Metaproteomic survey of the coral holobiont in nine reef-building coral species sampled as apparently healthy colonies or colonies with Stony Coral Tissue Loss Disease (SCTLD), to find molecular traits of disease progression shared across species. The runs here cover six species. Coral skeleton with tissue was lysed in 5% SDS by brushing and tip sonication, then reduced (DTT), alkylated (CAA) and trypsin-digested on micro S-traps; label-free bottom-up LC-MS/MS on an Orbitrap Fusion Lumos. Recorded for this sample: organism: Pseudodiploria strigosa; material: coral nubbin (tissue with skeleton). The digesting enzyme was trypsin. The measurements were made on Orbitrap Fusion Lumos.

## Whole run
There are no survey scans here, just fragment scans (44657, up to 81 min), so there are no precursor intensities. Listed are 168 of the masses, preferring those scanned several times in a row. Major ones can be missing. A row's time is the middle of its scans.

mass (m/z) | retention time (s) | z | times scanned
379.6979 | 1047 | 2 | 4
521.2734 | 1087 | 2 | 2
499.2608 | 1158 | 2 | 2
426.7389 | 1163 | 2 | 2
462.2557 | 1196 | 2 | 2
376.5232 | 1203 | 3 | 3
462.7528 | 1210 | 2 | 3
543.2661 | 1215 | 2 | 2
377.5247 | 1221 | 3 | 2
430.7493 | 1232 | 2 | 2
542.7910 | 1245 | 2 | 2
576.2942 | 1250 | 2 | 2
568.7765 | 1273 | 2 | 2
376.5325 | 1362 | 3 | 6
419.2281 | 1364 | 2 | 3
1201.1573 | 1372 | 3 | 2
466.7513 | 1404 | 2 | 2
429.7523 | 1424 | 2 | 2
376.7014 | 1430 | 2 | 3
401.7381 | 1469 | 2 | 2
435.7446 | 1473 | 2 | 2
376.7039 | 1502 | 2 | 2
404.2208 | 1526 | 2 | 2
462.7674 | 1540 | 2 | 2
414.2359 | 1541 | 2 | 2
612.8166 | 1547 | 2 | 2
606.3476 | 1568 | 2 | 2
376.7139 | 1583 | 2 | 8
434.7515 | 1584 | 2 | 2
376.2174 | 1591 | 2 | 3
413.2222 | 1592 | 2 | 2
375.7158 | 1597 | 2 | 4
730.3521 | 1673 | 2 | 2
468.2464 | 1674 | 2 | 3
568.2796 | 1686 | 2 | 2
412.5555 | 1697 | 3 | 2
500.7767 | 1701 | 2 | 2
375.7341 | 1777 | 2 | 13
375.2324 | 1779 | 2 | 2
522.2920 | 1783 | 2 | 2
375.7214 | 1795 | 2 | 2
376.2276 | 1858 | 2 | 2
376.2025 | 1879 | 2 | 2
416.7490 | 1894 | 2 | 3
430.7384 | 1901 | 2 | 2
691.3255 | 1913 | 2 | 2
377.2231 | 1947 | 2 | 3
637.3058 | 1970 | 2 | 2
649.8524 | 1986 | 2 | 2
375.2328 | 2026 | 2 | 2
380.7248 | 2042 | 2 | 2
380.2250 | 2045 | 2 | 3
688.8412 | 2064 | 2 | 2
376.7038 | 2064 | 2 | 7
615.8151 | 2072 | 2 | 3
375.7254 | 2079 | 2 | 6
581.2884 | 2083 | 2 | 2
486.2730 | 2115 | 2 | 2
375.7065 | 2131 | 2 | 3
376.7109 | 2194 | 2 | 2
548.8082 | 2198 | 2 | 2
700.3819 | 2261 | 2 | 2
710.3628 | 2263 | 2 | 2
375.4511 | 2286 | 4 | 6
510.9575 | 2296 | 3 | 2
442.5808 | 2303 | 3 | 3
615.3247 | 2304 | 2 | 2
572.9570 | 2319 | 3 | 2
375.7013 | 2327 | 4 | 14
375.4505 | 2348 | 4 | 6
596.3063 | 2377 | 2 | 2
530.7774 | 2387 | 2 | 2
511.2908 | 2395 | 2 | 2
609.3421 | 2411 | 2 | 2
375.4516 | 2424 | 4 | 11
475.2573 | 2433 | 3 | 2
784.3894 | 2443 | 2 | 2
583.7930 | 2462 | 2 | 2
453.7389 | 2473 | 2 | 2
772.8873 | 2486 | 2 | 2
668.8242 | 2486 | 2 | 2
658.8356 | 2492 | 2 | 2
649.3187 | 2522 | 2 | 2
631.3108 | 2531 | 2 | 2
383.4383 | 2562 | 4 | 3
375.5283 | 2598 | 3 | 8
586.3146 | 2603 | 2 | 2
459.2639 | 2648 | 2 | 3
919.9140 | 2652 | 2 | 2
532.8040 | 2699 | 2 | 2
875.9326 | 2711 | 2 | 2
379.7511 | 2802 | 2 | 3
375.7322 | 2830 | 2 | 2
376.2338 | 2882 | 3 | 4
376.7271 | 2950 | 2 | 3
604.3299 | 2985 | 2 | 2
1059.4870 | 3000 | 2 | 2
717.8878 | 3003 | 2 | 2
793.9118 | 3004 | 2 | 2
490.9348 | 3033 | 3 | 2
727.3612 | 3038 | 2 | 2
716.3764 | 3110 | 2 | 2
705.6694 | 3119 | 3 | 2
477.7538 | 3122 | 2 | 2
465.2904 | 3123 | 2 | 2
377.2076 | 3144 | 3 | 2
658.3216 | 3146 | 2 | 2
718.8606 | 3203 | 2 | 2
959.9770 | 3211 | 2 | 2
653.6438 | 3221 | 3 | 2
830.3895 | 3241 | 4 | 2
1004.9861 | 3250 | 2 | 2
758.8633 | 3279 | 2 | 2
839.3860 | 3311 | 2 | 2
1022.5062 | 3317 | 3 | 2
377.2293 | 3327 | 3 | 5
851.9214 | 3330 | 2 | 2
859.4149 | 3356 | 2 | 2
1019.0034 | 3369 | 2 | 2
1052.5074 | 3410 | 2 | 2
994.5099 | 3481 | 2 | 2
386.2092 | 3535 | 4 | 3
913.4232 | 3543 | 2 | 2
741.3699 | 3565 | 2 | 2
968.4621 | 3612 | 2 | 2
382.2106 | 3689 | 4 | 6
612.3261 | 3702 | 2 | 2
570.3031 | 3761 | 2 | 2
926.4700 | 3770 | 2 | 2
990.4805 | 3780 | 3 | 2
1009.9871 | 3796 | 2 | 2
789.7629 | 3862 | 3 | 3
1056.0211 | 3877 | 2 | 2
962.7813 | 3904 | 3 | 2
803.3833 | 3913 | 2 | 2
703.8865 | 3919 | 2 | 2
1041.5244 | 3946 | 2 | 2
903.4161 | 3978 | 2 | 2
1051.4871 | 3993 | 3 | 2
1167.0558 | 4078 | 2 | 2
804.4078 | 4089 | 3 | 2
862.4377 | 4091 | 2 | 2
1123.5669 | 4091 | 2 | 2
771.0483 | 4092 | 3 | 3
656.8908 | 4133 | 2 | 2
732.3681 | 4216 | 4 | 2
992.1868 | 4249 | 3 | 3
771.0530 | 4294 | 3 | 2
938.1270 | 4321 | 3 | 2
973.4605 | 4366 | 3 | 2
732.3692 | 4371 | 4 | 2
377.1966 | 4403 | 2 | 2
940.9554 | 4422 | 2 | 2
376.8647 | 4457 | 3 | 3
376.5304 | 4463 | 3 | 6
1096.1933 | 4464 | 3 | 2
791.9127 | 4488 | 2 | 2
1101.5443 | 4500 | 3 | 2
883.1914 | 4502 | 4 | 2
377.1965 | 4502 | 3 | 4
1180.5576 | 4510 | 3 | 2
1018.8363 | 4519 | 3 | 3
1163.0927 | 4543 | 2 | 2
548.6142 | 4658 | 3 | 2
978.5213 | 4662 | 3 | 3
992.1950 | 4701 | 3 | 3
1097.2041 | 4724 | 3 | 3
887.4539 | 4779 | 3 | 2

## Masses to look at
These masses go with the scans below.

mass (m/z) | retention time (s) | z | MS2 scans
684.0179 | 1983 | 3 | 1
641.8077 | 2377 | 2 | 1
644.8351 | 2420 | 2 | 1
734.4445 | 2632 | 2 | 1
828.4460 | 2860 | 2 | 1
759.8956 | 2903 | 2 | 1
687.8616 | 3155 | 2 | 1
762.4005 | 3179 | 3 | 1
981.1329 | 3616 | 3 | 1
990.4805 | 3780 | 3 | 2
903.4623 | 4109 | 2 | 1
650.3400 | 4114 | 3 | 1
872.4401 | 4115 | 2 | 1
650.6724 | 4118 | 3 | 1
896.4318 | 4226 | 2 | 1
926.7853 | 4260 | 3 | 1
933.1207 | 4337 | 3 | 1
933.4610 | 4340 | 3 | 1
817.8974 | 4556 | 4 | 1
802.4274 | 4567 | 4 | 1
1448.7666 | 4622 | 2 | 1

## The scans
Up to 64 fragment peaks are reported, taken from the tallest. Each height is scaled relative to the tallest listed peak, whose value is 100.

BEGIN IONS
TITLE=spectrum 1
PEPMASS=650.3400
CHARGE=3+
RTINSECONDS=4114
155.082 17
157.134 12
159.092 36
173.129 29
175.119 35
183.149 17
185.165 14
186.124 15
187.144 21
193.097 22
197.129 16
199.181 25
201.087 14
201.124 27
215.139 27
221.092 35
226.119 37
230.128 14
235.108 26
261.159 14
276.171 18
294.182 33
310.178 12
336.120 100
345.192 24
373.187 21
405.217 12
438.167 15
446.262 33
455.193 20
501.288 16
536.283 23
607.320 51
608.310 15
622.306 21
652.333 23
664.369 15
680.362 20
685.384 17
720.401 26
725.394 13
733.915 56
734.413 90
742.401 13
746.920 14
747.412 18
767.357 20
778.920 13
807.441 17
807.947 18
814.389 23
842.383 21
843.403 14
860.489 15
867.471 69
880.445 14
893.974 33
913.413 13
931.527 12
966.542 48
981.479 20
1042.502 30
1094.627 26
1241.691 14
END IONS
Marked peaks: y2 +FK 294.182, y4 +NQ 536.283, y5 +A 607.320, y6 +I 720.401, y7 +F 867.471, y8 +V 966.542, y9 +K 1094.627, y10 +F 1241.691, y12++ +GA 685.384, y13++ +P 733.915, y14++ +F 807.441, b2 +YG 221.092, b3 +D 336.120, y2-H2O 276.171, y3-NH3 405.217, y13-NH3++ 725.394, a2 193.097, PGA internal 226.119, FPGA internal 373.187, y13++ 13C 734.413, y14++ 13C 807.947
Proposed sequence: YGDFPGAFKVFIANQFK
Chance of being right: 99%
Other contenders: none in contention

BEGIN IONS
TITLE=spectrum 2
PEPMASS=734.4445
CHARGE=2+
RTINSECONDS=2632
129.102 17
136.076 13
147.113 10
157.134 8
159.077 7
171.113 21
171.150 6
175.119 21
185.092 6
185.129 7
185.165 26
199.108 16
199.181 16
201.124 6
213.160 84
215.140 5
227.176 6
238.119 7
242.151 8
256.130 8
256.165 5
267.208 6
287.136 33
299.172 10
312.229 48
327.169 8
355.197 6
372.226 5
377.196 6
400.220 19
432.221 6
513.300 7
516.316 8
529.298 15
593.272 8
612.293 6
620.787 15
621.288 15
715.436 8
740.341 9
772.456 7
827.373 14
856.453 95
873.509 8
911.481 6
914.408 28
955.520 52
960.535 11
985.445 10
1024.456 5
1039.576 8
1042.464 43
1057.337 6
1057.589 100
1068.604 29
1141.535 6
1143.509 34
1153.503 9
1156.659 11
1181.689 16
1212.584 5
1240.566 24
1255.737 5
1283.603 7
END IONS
Marked peaks: y1 +K 147.113, y7 715.436, y8 +G 772.456, y9 +T 873.509, y10 +S 960.535, y11 +P 1057.589, y11++ 529.298, y12 +V 1156.659, y13 +V 1255.737, b2 +VL 213.160, b3 +V 312.229, y1-H2O 129.102, y11-H2O 1039.576, a2 185.165, TGP-H2O internal 238.119, TGP internal 256.130, GPTA internal 327.169
Proposed sequence: VLVVPSTGPTASIVK
Chance of being right: 99%
Other contenders: none in contention

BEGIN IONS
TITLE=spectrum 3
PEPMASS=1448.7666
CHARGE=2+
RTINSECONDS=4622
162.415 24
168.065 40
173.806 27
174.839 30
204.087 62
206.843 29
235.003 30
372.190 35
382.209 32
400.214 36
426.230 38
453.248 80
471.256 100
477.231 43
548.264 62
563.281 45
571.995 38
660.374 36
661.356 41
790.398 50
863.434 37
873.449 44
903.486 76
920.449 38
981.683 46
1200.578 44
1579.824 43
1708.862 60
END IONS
Marked peaks: y5 477.231, y6 +A 548.264, y7 +L 661.356, y8 +E 790.398, y9 +L 903.486, y15 1579.824, y16 +E 1708.862, b5 400.214, b6 +A 471.256, b5-H2O 382.209, b6-H2O 453.248, b10-H2O 873.449
Proposed sequence: VGATAAVYSAAILEYLTAEVLELAGN[+0.9840]ASK
Chance of being right: 80%
Other contenders: none in contention

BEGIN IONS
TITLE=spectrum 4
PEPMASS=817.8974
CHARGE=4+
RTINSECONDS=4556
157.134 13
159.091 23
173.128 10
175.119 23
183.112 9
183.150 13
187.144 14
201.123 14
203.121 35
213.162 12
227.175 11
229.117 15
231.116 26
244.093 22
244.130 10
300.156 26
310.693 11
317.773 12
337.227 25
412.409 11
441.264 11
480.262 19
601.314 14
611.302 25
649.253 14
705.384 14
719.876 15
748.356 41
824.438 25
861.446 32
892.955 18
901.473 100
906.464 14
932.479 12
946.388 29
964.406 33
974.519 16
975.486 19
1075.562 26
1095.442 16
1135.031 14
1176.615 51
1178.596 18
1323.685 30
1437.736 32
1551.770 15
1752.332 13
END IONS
Marked peaks: y1 +R 175.119, y4 +FAS 480.262, y5 +M 611.302, y6 +H 748.356, y7 +L 861.446, y8 +L 974.519, y9 +T 1075.562, y10 +T 1176.615, y11 +F 1323.685, y12 +N 1437.736, y14++ +PI 824.438, y16++ +PG 901.473, y16+++ 601.314, y16-NH3++ 892.955, b2-CH4SO 183.112, DL-CO internal 201.123, LL internal 227.175, DL internal 229.117, LDA internal 300.156
Proposed sequence: M[+15.9949]VSDSDLDAM[+15.9949]LADAPGPINFTTLLHMFASR
Chance of being right: 90%
Other contenders: none in contention

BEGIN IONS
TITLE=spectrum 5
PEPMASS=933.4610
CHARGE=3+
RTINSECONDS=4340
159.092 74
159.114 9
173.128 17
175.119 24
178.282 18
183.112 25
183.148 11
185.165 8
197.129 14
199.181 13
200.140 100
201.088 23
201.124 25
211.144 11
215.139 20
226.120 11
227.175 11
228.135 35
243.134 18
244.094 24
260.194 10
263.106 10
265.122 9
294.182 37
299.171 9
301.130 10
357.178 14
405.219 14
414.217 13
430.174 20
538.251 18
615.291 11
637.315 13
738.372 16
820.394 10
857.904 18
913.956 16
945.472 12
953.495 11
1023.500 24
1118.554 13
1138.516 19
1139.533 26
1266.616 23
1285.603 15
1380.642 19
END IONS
Marked peaks: y2 +FK 294.182, y4 +DE 538.251, y5 +V 637.315, y6 +T 738.372, y9 +GEV 1023.500, y10 +D 1138.516, y11 +K 1266.616, y12 +N 1380.642, y16++ 913.956, b2 +NL 228.135, b3 +W 414.217, y3-H2O 405.219, y7-NH3 820.394, a2 200.140, VT-CO internal 173.128, VT-H2O internal 183.112, AE internal 201.088, VT internal 201.124, EI-CO internal 215.139, EI internal 243.134, NE internal 244.094, WN internal 301.130, NEI internal 357.178, WNE internal 430.174, immonium W 159.092
Proposed sequence: NLWNEIAELADFNKDGEVTVDEFK with an M+2 precursor
Chance of being right: 55%
Other contenders: NLWN[+0.9840]EIAELADFNKDGEVTVDEFK with an M+1 precursor - 20%; NLWNEIAELADFN[+0.9840]KDGEVTVDEFK with an M+1 precursor - 15%
Either deamidation, or the instrument picked a heavier isotope.

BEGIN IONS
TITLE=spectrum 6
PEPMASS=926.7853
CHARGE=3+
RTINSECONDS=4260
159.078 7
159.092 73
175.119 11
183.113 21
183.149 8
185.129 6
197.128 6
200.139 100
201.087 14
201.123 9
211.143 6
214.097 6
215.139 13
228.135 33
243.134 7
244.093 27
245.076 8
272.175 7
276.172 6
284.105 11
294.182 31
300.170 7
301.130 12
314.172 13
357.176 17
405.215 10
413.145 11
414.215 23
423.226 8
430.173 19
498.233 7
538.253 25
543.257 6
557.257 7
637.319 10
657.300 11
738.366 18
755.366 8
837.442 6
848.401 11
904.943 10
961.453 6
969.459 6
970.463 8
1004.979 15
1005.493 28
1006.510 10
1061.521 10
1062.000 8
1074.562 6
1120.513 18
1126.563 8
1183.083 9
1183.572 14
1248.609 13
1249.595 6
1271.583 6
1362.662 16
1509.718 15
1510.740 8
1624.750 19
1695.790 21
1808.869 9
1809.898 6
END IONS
Marked peaks: y2 +FK 294.182, y3 +E 423.226, y4 +D 538.253, y5 +V 637.319, y6 +T 738.366, y7 +V 837.442, y9 +GE[-18.0106] 1005.493, y10 +D 1120.513, y11 +K 1248.609, y12 +N 1362.662, y13 +F 1509.718, y13++ 755.366, y14 +D 1624.750, y15 +A 1695.790, y15++ 848.401, y16 +L 1808.869, y16++ 904.943, y17++ +E 969.459, y18++ +A 1004.979, y19++ +I 1061.521, y21++ +NE 1183.083, b2 +NL 228.135, b3 +W 414.215, b5 +NE 657.300, b8 +IAE 970.463, y2-H2O 276.172, y3-H2O 405.215, a2 200.139, VT-H2O internal 183.113, IA internal 185.129, AE internal 201.087, VT internal 201.123, EI-CO internal 215.139, EI internal 243.134, NE internal 244.093, DE internal 245.076, LW-CO internal 272.175, LW internal 300.170, WN internal 301.130, EIA internal 314.172, NEI internal 357.176, WNE internal 430.173, LWNE internal 543.257, immonium W 159.092
Proposed sequence: NLWNEIAELADFNKDGE[-18.0106]VTVDEFK
Chance of being right: 85%
Other contenders: none in contention

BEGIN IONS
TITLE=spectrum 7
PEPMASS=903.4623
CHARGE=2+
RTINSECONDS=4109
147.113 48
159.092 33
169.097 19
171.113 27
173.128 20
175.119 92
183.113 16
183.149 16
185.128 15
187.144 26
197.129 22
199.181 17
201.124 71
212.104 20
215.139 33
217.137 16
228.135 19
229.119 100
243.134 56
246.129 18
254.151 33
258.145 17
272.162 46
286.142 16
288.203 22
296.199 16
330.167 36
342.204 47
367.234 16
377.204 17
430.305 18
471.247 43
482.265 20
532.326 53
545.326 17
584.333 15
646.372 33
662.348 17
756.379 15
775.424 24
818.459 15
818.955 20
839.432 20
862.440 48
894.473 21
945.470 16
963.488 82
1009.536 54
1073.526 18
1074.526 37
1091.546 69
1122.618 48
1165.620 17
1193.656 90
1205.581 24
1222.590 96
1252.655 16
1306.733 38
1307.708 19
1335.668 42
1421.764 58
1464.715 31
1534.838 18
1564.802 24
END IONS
Marked peaks: y1 +R 175.119, y2 +I 288.203, y4 +PF 532.326, y5 +N 646.372, y6 +E 775.424, y7 +S 862.440, y8 +T 963.488, y9 +Q 1091.546, y10 +M 1222.590, y11 +L 1335.668, y12 +E 1464.715, b2 +DL 229.119, b3 +I 342.204, b4 +E 471.247, b5 +L 584.333, y8-H2O 945.470, y9-H2O 1073.526, y9-NH3 1074.526, y10-NH3 1205.581, a2 201.124, NP internal 212.104, IE-CO internal 215.139, IE internal 243.134
Proposed sequence: DLIELMQTSENPFIR
Chance of being right: 99%
Other contenders: none in contention

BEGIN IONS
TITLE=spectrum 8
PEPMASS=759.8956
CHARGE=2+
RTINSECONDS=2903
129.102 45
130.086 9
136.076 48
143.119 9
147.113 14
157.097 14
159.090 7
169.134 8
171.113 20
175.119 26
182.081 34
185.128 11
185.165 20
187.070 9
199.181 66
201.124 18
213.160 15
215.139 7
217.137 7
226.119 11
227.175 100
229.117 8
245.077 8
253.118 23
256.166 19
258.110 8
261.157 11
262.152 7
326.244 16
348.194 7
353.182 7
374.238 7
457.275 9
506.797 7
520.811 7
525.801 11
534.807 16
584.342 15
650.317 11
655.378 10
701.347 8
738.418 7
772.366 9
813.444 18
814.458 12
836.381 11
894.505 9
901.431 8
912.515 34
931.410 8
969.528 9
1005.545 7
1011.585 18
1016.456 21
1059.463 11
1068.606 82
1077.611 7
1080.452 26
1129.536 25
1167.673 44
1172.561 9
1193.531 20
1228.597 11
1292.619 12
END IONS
Marked peaks: y1 +K 147.113, y2 +N 261.157, y3 +L 374.238, y5 +EM[+15.9949] 650.317, y7 +AD 836.381, y9 +DE 1080.452, y10 +L 1193.531, b2 +LL 227.175, b3 +V 326.244, y1-H2O 129.102, y1-NH3 130.086, y4-CH4SO 457.275, y6-CH4SO 701.347, y8-CH4SO 901.431, y9-CH4SO 1016.456, y10-CH4SO 1129.536, y11-CH4SO 1228.597, a2 199.181
Proposed sequence: LLVLDEADEM[+15.9949]LNK
Chance of being right: 90%
Other contenders: none in contention

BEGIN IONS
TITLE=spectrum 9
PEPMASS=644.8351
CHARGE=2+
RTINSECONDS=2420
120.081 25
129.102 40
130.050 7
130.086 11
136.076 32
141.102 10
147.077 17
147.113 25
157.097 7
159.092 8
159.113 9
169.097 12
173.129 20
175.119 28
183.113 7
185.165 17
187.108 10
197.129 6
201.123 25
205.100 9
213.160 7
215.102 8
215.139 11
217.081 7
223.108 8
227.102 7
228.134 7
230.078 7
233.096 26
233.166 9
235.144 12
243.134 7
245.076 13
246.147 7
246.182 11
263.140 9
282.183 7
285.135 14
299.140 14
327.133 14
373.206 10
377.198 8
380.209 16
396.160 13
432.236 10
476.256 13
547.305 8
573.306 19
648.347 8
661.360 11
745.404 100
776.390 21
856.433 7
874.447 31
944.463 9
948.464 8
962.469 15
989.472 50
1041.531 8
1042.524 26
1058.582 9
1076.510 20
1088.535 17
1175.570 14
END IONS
Marked peaks: y1 +R 175.119, y3 +AM 377.198, y5 +GI 547.305, y6 +T 648.347, y7 +P 745.404, y7++ 373.206, y8 +E 874.447, y9 +D 989.472, y10 +V 1088.535, y11 +S 1175.570, b2 +LS 201.123, y8-H2O 856.433, b2-H2O 183.113, b3-H2O 282.183, a2 173.129
Proposed sequence: LSVDEPTGIAMR
Chance of being right: 99%
Other contenders: none in contention

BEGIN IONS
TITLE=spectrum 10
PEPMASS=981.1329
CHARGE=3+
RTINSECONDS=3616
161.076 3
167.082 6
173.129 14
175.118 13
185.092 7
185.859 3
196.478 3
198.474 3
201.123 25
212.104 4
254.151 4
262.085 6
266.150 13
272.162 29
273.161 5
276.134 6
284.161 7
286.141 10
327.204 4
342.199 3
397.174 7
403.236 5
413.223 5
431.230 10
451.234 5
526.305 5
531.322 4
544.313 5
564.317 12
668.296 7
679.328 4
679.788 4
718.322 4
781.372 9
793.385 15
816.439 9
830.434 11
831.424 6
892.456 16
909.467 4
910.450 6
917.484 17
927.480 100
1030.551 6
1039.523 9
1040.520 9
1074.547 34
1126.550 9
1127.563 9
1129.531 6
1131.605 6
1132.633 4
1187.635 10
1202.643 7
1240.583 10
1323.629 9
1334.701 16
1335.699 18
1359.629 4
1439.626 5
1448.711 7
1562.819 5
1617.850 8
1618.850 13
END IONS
Marked peaks: y1 +R 175.118, y3 +FE 451.234, y4 +I 564.317, y5 +D 679.328, y6 +N 793.385, y7 +V 892.456, y8 +F 1039.523, y9 +S 1126.550, y10 +N 1240.583, b7-NH3 718.322, y8 13C 1040.520
Proposed sequence: QVHPDTGISSKAM[+15.9949]SIMNSFVNDIFER with an M+2 precursor
Chance of being right: 35%
Other contenders: QVHPDTGISSKAMSIM[+15.9949]NSFVNDIFER with an M+2 precursor - 25%; QVHPDTGISSKAM[+15.9949]SIMN[+0.9840]SFVNDIFER with an M+1 precursor - 20%; Q[+0.9840]VHPDTGISSKAM[+15.9949]SIMNSFVNDIFER with an M+1 precursor - 10%

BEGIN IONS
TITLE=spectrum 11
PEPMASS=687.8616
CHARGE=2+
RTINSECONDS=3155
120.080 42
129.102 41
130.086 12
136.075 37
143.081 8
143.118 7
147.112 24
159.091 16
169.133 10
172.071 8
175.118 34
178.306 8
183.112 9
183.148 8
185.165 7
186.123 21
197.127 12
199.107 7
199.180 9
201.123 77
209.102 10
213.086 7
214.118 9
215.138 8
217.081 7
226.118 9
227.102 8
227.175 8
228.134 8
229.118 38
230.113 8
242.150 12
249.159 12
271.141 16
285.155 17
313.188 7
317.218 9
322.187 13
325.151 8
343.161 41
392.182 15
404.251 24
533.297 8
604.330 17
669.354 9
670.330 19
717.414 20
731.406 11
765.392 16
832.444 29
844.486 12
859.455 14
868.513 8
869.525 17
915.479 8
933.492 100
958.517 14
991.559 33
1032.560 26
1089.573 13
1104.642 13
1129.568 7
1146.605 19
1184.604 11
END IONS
Marked peaks: -
Proposed sequence: no peptide assigned

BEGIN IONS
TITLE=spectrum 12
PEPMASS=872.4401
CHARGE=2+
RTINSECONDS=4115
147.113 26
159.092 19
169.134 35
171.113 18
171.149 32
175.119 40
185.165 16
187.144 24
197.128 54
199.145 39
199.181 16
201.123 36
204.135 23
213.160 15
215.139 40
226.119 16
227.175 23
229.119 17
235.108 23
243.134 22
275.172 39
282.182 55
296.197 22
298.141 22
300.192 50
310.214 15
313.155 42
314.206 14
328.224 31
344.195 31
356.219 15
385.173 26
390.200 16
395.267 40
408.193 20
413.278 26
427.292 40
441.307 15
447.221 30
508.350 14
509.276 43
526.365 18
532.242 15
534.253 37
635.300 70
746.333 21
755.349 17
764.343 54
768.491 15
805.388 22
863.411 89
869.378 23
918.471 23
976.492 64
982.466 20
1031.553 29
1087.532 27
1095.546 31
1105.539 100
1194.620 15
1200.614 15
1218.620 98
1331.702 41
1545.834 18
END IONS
Marked peaks: y1 +K 147.113, y3 +M[+15.9949]N 408.193, y6 +FAE 755.349, y7 +N 869.378, y8 +L 982.466, y9 +L 1095.546, y10 +V 1194.620, y3-CH4SO 344.195, y7-CH4SO 805.388, y8-CH4SO 918.471, y9-CH4SO 1031.553, b3-H2O 298.141, b4-H2O 385.173, b5-H2O 532.242
Proposed sequence: DSISFVLLNFAEM[+15.9949]NK
Chance of being right: 90%
Other contenders: none in contention

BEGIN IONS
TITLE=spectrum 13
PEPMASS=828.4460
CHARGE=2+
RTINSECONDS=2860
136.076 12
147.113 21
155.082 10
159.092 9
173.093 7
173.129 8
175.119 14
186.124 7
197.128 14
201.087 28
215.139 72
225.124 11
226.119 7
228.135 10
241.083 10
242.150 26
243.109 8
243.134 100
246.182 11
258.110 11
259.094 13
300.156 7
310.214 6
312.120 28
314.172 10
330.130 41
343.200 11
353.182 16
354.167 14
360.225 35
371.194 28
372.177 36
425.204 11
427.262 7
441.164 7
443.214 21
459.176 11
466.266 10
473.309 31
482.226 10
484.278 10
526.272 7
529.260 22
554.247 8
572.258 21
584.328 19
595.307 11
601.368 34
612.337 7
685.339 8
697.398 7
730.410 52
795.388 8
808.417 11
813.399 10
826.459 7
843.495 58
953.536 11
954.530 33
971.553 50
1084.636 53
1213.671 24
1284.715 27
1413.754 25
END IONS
Marked peaks: y1 +K 147.113, y2 +V 246.182, y3 +N 360.225, y4 +L 473.309, y5 +Q 601.368, y6 +E 730.410, y7 +I 843.495, y8 +Q 971.553, y9 +L 1084.636, y10 +E 1213.671, y11 +A 1284.715, y12 +E 1413.754, b2 +LE 243.134, b3 +E 372.177, b4 +A 443.214, b5 +E 572.258, b6 +L 685.339, b7 +Q 813.399, y3-NH3 343.200, y8-H2O 953.536, y8-NH3 954.530, b2-H2O 225.124, b3-H2O 354.167, b4-H2O 425.204, b5-H2O 554.247, b7-H2O 795.388, a2 215.139, EA-CO internal 173.093, EA internal 201.087, LN internal 228.135, EE-H2O internal 241.083, LQ internal 242.150, EQ internal 258.110, EE internal 259.094, EEA-H2O internal 312.120, AEL internal 314.172, EEA internal 330.130, ELQ-H2O internal 353.182, ELQ internal 371.194, EEAE internal 459.176, ELQI internal 484.278
Proposed sequence: LEEAELQIEQLNVK
Chance of being right: 99%
Other contenders: none in contention

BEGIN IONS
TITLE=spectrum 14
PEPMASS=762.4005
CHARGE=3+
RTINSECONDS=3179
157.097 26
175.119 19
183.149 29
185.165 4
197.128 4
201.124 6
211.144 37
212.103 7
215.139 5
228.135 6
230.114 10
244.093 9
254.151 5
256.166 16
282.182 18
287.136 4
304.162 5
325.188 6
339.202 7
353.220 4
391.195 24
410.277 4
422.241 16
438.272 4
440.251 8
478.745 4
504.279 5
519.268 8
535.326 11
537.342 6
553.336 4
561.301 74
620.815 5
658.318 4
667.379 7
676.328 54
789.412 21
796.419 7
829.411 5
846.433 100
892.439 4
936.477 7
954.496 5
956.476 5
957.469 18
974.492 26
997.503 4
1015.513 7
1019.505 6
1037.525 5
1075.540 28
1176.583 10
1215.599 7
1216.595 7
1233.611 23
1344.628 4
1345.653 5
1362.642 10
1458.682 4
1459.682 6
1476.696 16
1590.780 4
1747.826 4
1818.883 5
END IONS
Marked peaks: y1 +R 175.119, y2 +E 304.162, y3 +S 391.195, y4 +L 504.279, y5 +G 561.301, y6 +D 676.328, y7 +L 789.412, y8 +G 846.433, y9 +Q 974.492, y2-NH3 287.136, y6-H2O 658.318, y8-NH3 829.411, y9-H2O 956.476, y9-NH3 957.469, y9-H2O++ 478.745, y18-H2O++ 936.477, PL-CO internal 183.149, TI-H2O internal 197.128, LS internal 201.124, PL internal 211.144, AGT-H2O internal 212.103, TI internal 215.139, AGT internal 230.114, APL internal 282.182, GAPL internal 339.202, APLA internal 353.220, PLAGT internal 440.251
Proposed sequence: GGAPLAGTNKETTIQGLDGLSER
Chance of being right: 90%
Other contenders: none in contention

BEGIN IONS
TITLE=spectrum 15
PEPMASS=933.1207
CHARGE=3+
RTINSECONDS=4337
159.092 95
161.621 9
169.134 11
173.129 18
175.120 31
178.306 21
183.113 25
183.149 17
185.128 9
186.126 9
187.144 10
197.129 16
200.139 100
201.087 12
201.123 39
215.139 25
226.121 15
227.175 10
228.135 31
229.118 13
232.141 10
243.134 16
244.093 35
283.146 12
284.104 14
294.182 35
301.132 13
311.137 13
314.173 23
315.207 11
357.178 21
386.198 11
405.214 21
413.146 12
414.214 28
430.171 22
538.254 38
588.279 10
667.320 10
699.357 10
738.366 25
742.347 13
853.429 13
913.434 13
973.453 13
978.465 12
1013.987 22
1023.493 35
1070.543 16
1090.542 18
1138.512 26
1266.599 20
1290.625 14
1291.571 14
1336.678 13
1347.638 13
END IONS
Marked peaks: y2 +FK 294.182, y4 +DE 538.254, y6 +TV 738.366, y9 +GEV 1023.493, y10 +D 1138.512, y11 +K 1266.599, y17++ 978.465, y18++ +A 1013.987, y19++ +I 1070.543, b2 +NL 228.135, b3 +W 414.214, y3-H2O 405.214, a2 200.139, VT-CO internal 173.129, VT-H2O internal 183.113, IA internal 185.128, AE internal 201.087, VT internal 201.123, EI-CO internal 215.139, EV internal 229.118, EI internal 243.134, NE internal 244.093, WN internal 301.132, EIA internal 314.173, NEI internal 357.178, WNE internal 430.171, immonium W 159.092
Proposed sequence: NLWNEIAELADFNKDGEVTVDEFK with an M+1 precursor
Chance of being right: 85%
Other contenders: none in contention

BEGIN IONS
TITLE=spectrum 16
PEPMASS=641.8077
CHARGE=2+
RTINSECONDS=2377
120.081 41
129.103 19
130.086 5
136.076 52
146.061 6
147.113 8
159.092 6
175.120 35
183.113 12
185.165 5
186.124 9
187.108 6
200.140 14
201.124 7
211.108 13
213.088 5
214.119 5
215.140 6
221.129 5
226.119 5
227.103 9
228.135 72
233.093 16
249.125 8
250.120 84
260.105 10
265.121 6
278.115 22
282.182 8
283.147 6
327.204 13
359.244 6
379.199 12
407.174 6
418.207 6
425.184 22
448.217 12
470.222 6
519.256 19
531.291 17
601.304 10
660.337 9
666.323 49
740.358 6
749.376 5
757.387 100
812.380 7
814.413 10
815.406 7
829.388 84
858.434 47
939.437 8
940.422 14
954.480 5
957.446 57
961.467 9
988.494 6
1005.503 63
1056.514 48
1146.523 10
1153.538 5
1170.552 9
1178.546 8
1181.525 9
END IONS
Marked peaks: y1 +R 175.120, y3 +NE 418.207, y4 +L 531.291, y5 +E 660.337, y6 +P 757.387, y6++ 379.199, y7 +T 858.434, y8 +F 1005.503, b2 +NY 278.115, b3 +F 425.184, y6-NH3 740.358, b2-H2O 260.105, b3-H2O 407.174, a2 250.120, LN-CO internal 200.140, FT-CO internal 221.129, PE internal 227.103, LN internal 228.135, FT internal 249.125, immonium F 120.081, immonium Y 136.076
Proposed sequence: NYFTPELNER
Chance of being right: 99%
Other contenders: none in contention

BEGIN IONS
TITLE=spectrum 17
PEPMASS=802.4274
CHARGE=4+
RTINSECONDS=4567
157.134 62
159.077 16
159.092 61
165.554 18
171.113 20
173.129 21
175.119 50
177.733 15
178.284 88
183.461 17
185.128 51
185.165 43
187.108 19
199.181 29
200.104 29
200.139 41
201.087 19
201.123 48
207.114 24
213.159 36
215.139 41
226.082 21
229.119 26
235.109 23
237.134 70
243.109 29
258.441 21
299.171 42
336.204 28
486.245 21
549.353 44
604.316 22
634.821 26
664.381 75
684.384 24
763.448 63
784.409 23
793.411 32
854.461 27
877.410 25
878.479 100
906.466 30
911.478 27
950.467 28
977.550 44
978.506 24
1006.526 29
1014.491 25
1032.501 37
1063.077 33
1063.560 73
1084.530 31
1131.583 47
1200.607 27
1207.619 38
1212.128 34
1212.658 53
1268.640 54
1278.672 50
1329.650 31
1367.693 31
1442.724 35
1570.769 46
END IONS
Marked peaks: y4 549.353, y5 +D 664.381, y6 +V 763.448, y7 +D 878.479, y8 +V 977.550, y10 +TE 1207.619, y10++ 604.316, y11 +A 1278.672, y13 +EY 1570.769, y15++ +LK 906.466, y17++ +AE 1006.526, y18++ +L 1063.077, y21++ +AQV 1212.128, b2 +LA 185.128, b3 +N 299.171, b10-H2O 1063.560, a2 157.134
Proposed sequence: LANQQN[+0.9840]IAQVLAELKEYATEVDVDFVRK with an M+1 precursor
Chance of being right: 30%
Other contenders: LANQQNIAQVLAELKEYATEVDVDFVRK with an M+2 precursor - 20%; LANQQNIAQ[+0.9840]VLAELKEYATEVDVDFVRK with an M+1 precursor - 15%; LANQQ[+0.9840]NIAQVLAELKEYATEVDVDFVRK with an M+1 precursor - 10%
Either deamidation, or the instrument picked a heavier isotope.

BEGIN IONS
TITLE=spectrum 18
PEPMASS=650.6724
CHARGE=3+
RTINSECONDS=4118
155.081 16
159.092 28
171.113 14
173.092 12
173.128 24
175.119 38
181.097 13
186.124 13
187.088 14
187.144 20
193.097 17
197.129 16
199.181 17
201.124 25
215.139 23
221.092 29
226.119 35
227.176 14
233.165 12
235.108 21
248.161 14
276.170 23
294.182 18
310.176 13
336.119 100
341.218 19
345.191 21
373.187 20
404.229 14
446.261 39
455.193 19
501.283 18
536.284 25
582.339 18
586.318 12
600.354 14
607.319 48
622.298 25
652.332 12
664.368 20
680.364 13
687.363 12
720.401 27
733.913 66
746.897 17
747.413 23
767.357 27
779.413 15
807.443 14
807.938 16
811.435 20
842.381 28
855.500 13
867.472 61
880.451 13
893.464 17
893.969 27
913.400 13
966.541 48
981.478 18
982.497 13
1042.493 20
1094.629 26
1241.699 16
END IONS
Marked peaks: y2 +FK 294.182, y4 +NQ 536.284, y5 +A 607.319, y6 +I 720.401, y7 +F 867.472, y8 +V 966.541, y9 +K 1094.629, y10 +F 1241.699, y13++ +PGA 733.913, y14++ +F 807.443, y16++ +GD 893.464, b2 +YG 221.092, b3 +D 336.119, y2-H2O 276.170, y3-H2O 404.229, a2 193.097, PGA internal 226.119, FPGA internal 373.187, PGAFK internal 501.283, PGAFKV internal 600.354, y14++ 13C 807.938, y16++ 13C 893.969
Proposed sequence: YGDFPGAFKVFIANQFK with an M+1 precursor
Chance of being right: 99%
Other contenders: none in contention

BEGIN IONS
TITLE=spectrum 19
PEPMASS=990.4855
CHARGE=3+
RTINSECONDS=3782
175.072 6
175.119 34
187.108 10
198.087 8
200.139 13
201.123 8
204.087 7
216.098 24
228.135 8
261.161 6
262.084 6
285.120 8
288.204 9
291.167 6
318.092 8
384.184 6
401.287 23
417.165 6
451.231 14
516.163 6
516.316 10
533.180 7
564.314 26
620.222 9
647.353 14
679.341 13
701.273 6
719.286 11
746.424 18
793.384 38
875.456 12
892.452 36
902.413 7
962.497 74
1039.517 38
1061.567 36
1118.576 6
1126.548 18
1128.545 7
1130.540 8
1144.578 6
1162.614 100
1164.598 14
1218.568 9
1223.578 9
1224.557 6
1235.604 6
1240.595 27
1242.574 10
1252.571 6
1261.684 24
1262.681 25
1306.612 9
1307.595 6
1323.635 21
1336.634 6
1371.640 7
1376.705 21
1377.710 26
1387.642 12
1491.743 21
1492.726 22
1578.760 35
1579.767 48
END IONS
Marked peaks: y1 +R 175.119, y3 +FE 451.231, y4 +L 564.314, y5 +D 679.341, y6 +N 793.384, y7 +V 892.452, y8 +F 1039.517, y9 +S 1126.548, y10 +N 1240.595, y11 +M 1371.640, b2 +QV 228.135, y10-NH3 1223.578, b24-NH3++ 1323.635, a2 200.139
Proposed sequence: QVHPDTGISKKGM[+15.9949]SIMNSFVNDLFER with an M+3 precursor
Chance of being right: 55%
Other contenders: QVHP[+15.9949]DTGISKKGMSIMNSFVNDLFER with an M+3 precursor - 15%; QVHPDTGISKKGMSIM[+15.9949]NSFVNDLFER with an M+3 precursor - 15%
Positional isomers that this scan does not fully resolve.

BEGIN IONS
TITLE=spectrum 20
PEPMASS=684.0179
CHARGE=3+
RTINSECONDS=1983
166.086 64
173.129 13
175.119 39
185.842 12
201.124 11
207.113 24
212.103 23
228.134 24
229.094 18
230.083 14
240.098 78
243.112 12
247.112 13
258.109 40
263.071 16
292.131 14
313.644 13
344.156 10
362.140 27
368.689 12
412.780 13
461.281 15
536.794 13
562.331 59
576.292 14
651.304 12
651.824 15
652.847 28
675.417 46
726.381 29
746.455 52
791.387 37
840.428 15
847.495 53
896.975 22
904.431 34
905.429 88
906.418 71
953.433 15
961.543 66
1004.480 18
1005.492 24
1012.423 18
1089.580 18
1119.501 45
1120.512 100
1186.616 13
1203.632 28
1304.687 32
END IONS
Marked peaks: y1 +R 175.119, y4 +ASK 461.281, y5 +T 562.331, y6 +L 675.417, y7 +A 746.455, y8 +T 847.495, y9 +N 961.543, y10 +Q 1089.580, y11 +N 1203.632, y12 +T 1304.687, y12++ 652.847, y13++ +F 726.381, y15++ +NN 840.428, y16++ +I 896.975, b2 +EQ 258.109, y10-NH3++ 536.794, y11-NH3 1186.616, b2-H2O 240.098, IN internal 228.134, NN internal 229.094, TNQ internal 344.156
Proposed sequence: EQINNFTNQNTALTASKR
Chance of being right: 99%
Other contenders: none in contention

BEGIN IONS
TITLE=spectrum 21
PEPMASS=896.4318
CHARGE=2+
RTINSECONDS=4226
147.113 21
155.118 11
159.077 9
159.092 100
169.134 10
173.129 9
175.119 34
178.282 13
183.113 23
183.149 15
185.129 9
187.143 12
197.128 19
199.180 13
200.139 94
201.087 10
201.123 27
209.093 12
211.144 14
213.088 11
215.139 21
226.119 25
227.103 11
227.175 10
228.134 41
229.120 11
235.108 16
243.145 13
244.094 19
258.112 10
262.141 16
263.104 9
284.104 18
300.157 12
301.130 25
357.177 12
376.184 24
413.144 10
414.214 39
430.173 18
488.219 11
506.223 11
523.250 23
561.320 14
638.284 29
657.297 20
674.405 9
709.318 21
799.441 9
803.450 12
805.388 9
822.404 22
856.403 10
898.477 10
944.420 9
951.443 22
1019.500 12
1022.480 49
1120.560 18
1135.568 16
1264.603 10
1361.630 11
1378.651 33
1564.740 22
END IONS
Relative to scan 6, the neutral mass is about 986.49 Da lighter. The peaks in common include that scan's b2, b3 and b5. Shifted by that mass: scan 6's y12 to 376.184 (y3 here), y15 to 709.318 (y6 here).
Marked peaks: y2 +KD 262.141, y3 +N 376.184, y4 +F 523.250, y5 +D 638.284, y6 +A 709.318, y7 +L 822.404, y8 +E 951.443, y9 +A 1022.480, y10 +I 1135.568, y11 +E 1264.603, y12 +N 1378.651, y13 +W 1564.740, b2 +NL 228.134, b3 +W 414.214, b5 +NE 657.297, y4-NH3 506.223, y7-NH3 805.388, y12-NH3 1361.630, a2 200.139, IA internal 185.129, AE internal 201.087, DF-CO internal 235.108, NK internal 243.145, NE internal 244.094, DF internal 263.104, LAD internal 300.157, WN internal 301.130, NEI internal 357.177, WNE internal 430.173, immonium W 159.092
Proposed sequence: NLWNEIAELADFNKD
Chance of being right: 99%
Other contenders: none in contention

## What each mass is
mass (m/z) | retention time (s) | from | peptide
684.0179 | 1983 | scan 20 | EQINNFTNQNTALTASKR
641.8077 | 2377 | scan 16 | NYFTPELNER
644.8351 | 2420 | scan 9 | LSVDEPTGIAMR
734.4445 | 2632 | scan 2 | VLVVPSTGPTASIVK
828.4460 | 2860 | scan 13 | LEEAELQIEQLNVK
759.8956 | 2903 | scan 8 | LLVLDEADEM[+15.9949]LNK
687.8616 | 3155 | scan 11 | unlabelled
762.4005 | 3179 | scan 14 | GGAPLAGTNKETTIQGLDGLSER
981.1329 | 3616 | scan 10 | QVHPDTGISSKAM[+15.9949]SIMNSFVNDIFER with an M+2 precursor (modification uncertain)
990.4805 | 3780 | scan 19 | QVHPDTGISKKGM[+15.9949]SIMNSFVNDLFER with an M+3 precursor (site uncertain)
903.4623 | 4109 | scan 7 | DLIELMQTSENPFIR
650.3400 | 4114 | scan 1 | YGDFPGAFKVFIANQFK
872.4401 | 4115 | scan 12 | DSISFVLLNFAEM[+15.9949]NK
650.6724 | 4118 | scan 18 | YGDFPGAFKVFIANQFK with an M+1 precursor
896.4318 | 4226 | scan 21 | NLWNEIAELADFNKD
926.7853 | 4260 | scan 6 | NLWNEIAELADFNKDGE[-18.0106]VTVDEFK
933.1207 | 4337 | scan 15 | NLWNEIAELADFNKDGEVTVDEFK with an M+1 precursor
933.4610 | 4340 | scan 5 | NLWNEIAELADFNKDGEVTVDEFK with an M+2 precursor (uncertain)
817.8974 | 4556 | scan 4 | M[+15.9949]VSDSDLDAM[+15.9949]LADAPGPINFTTLLHMFASR
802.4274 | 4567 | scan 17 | LANQQN[+0.9840]IAQVLAELKEYATEVDVDFVRK with an M+1 precursor (only a guess)
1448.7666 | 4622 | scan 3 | VGATAAVYSAAILEYLTAEVLELAGN[+0.9840]ASK (uncertain)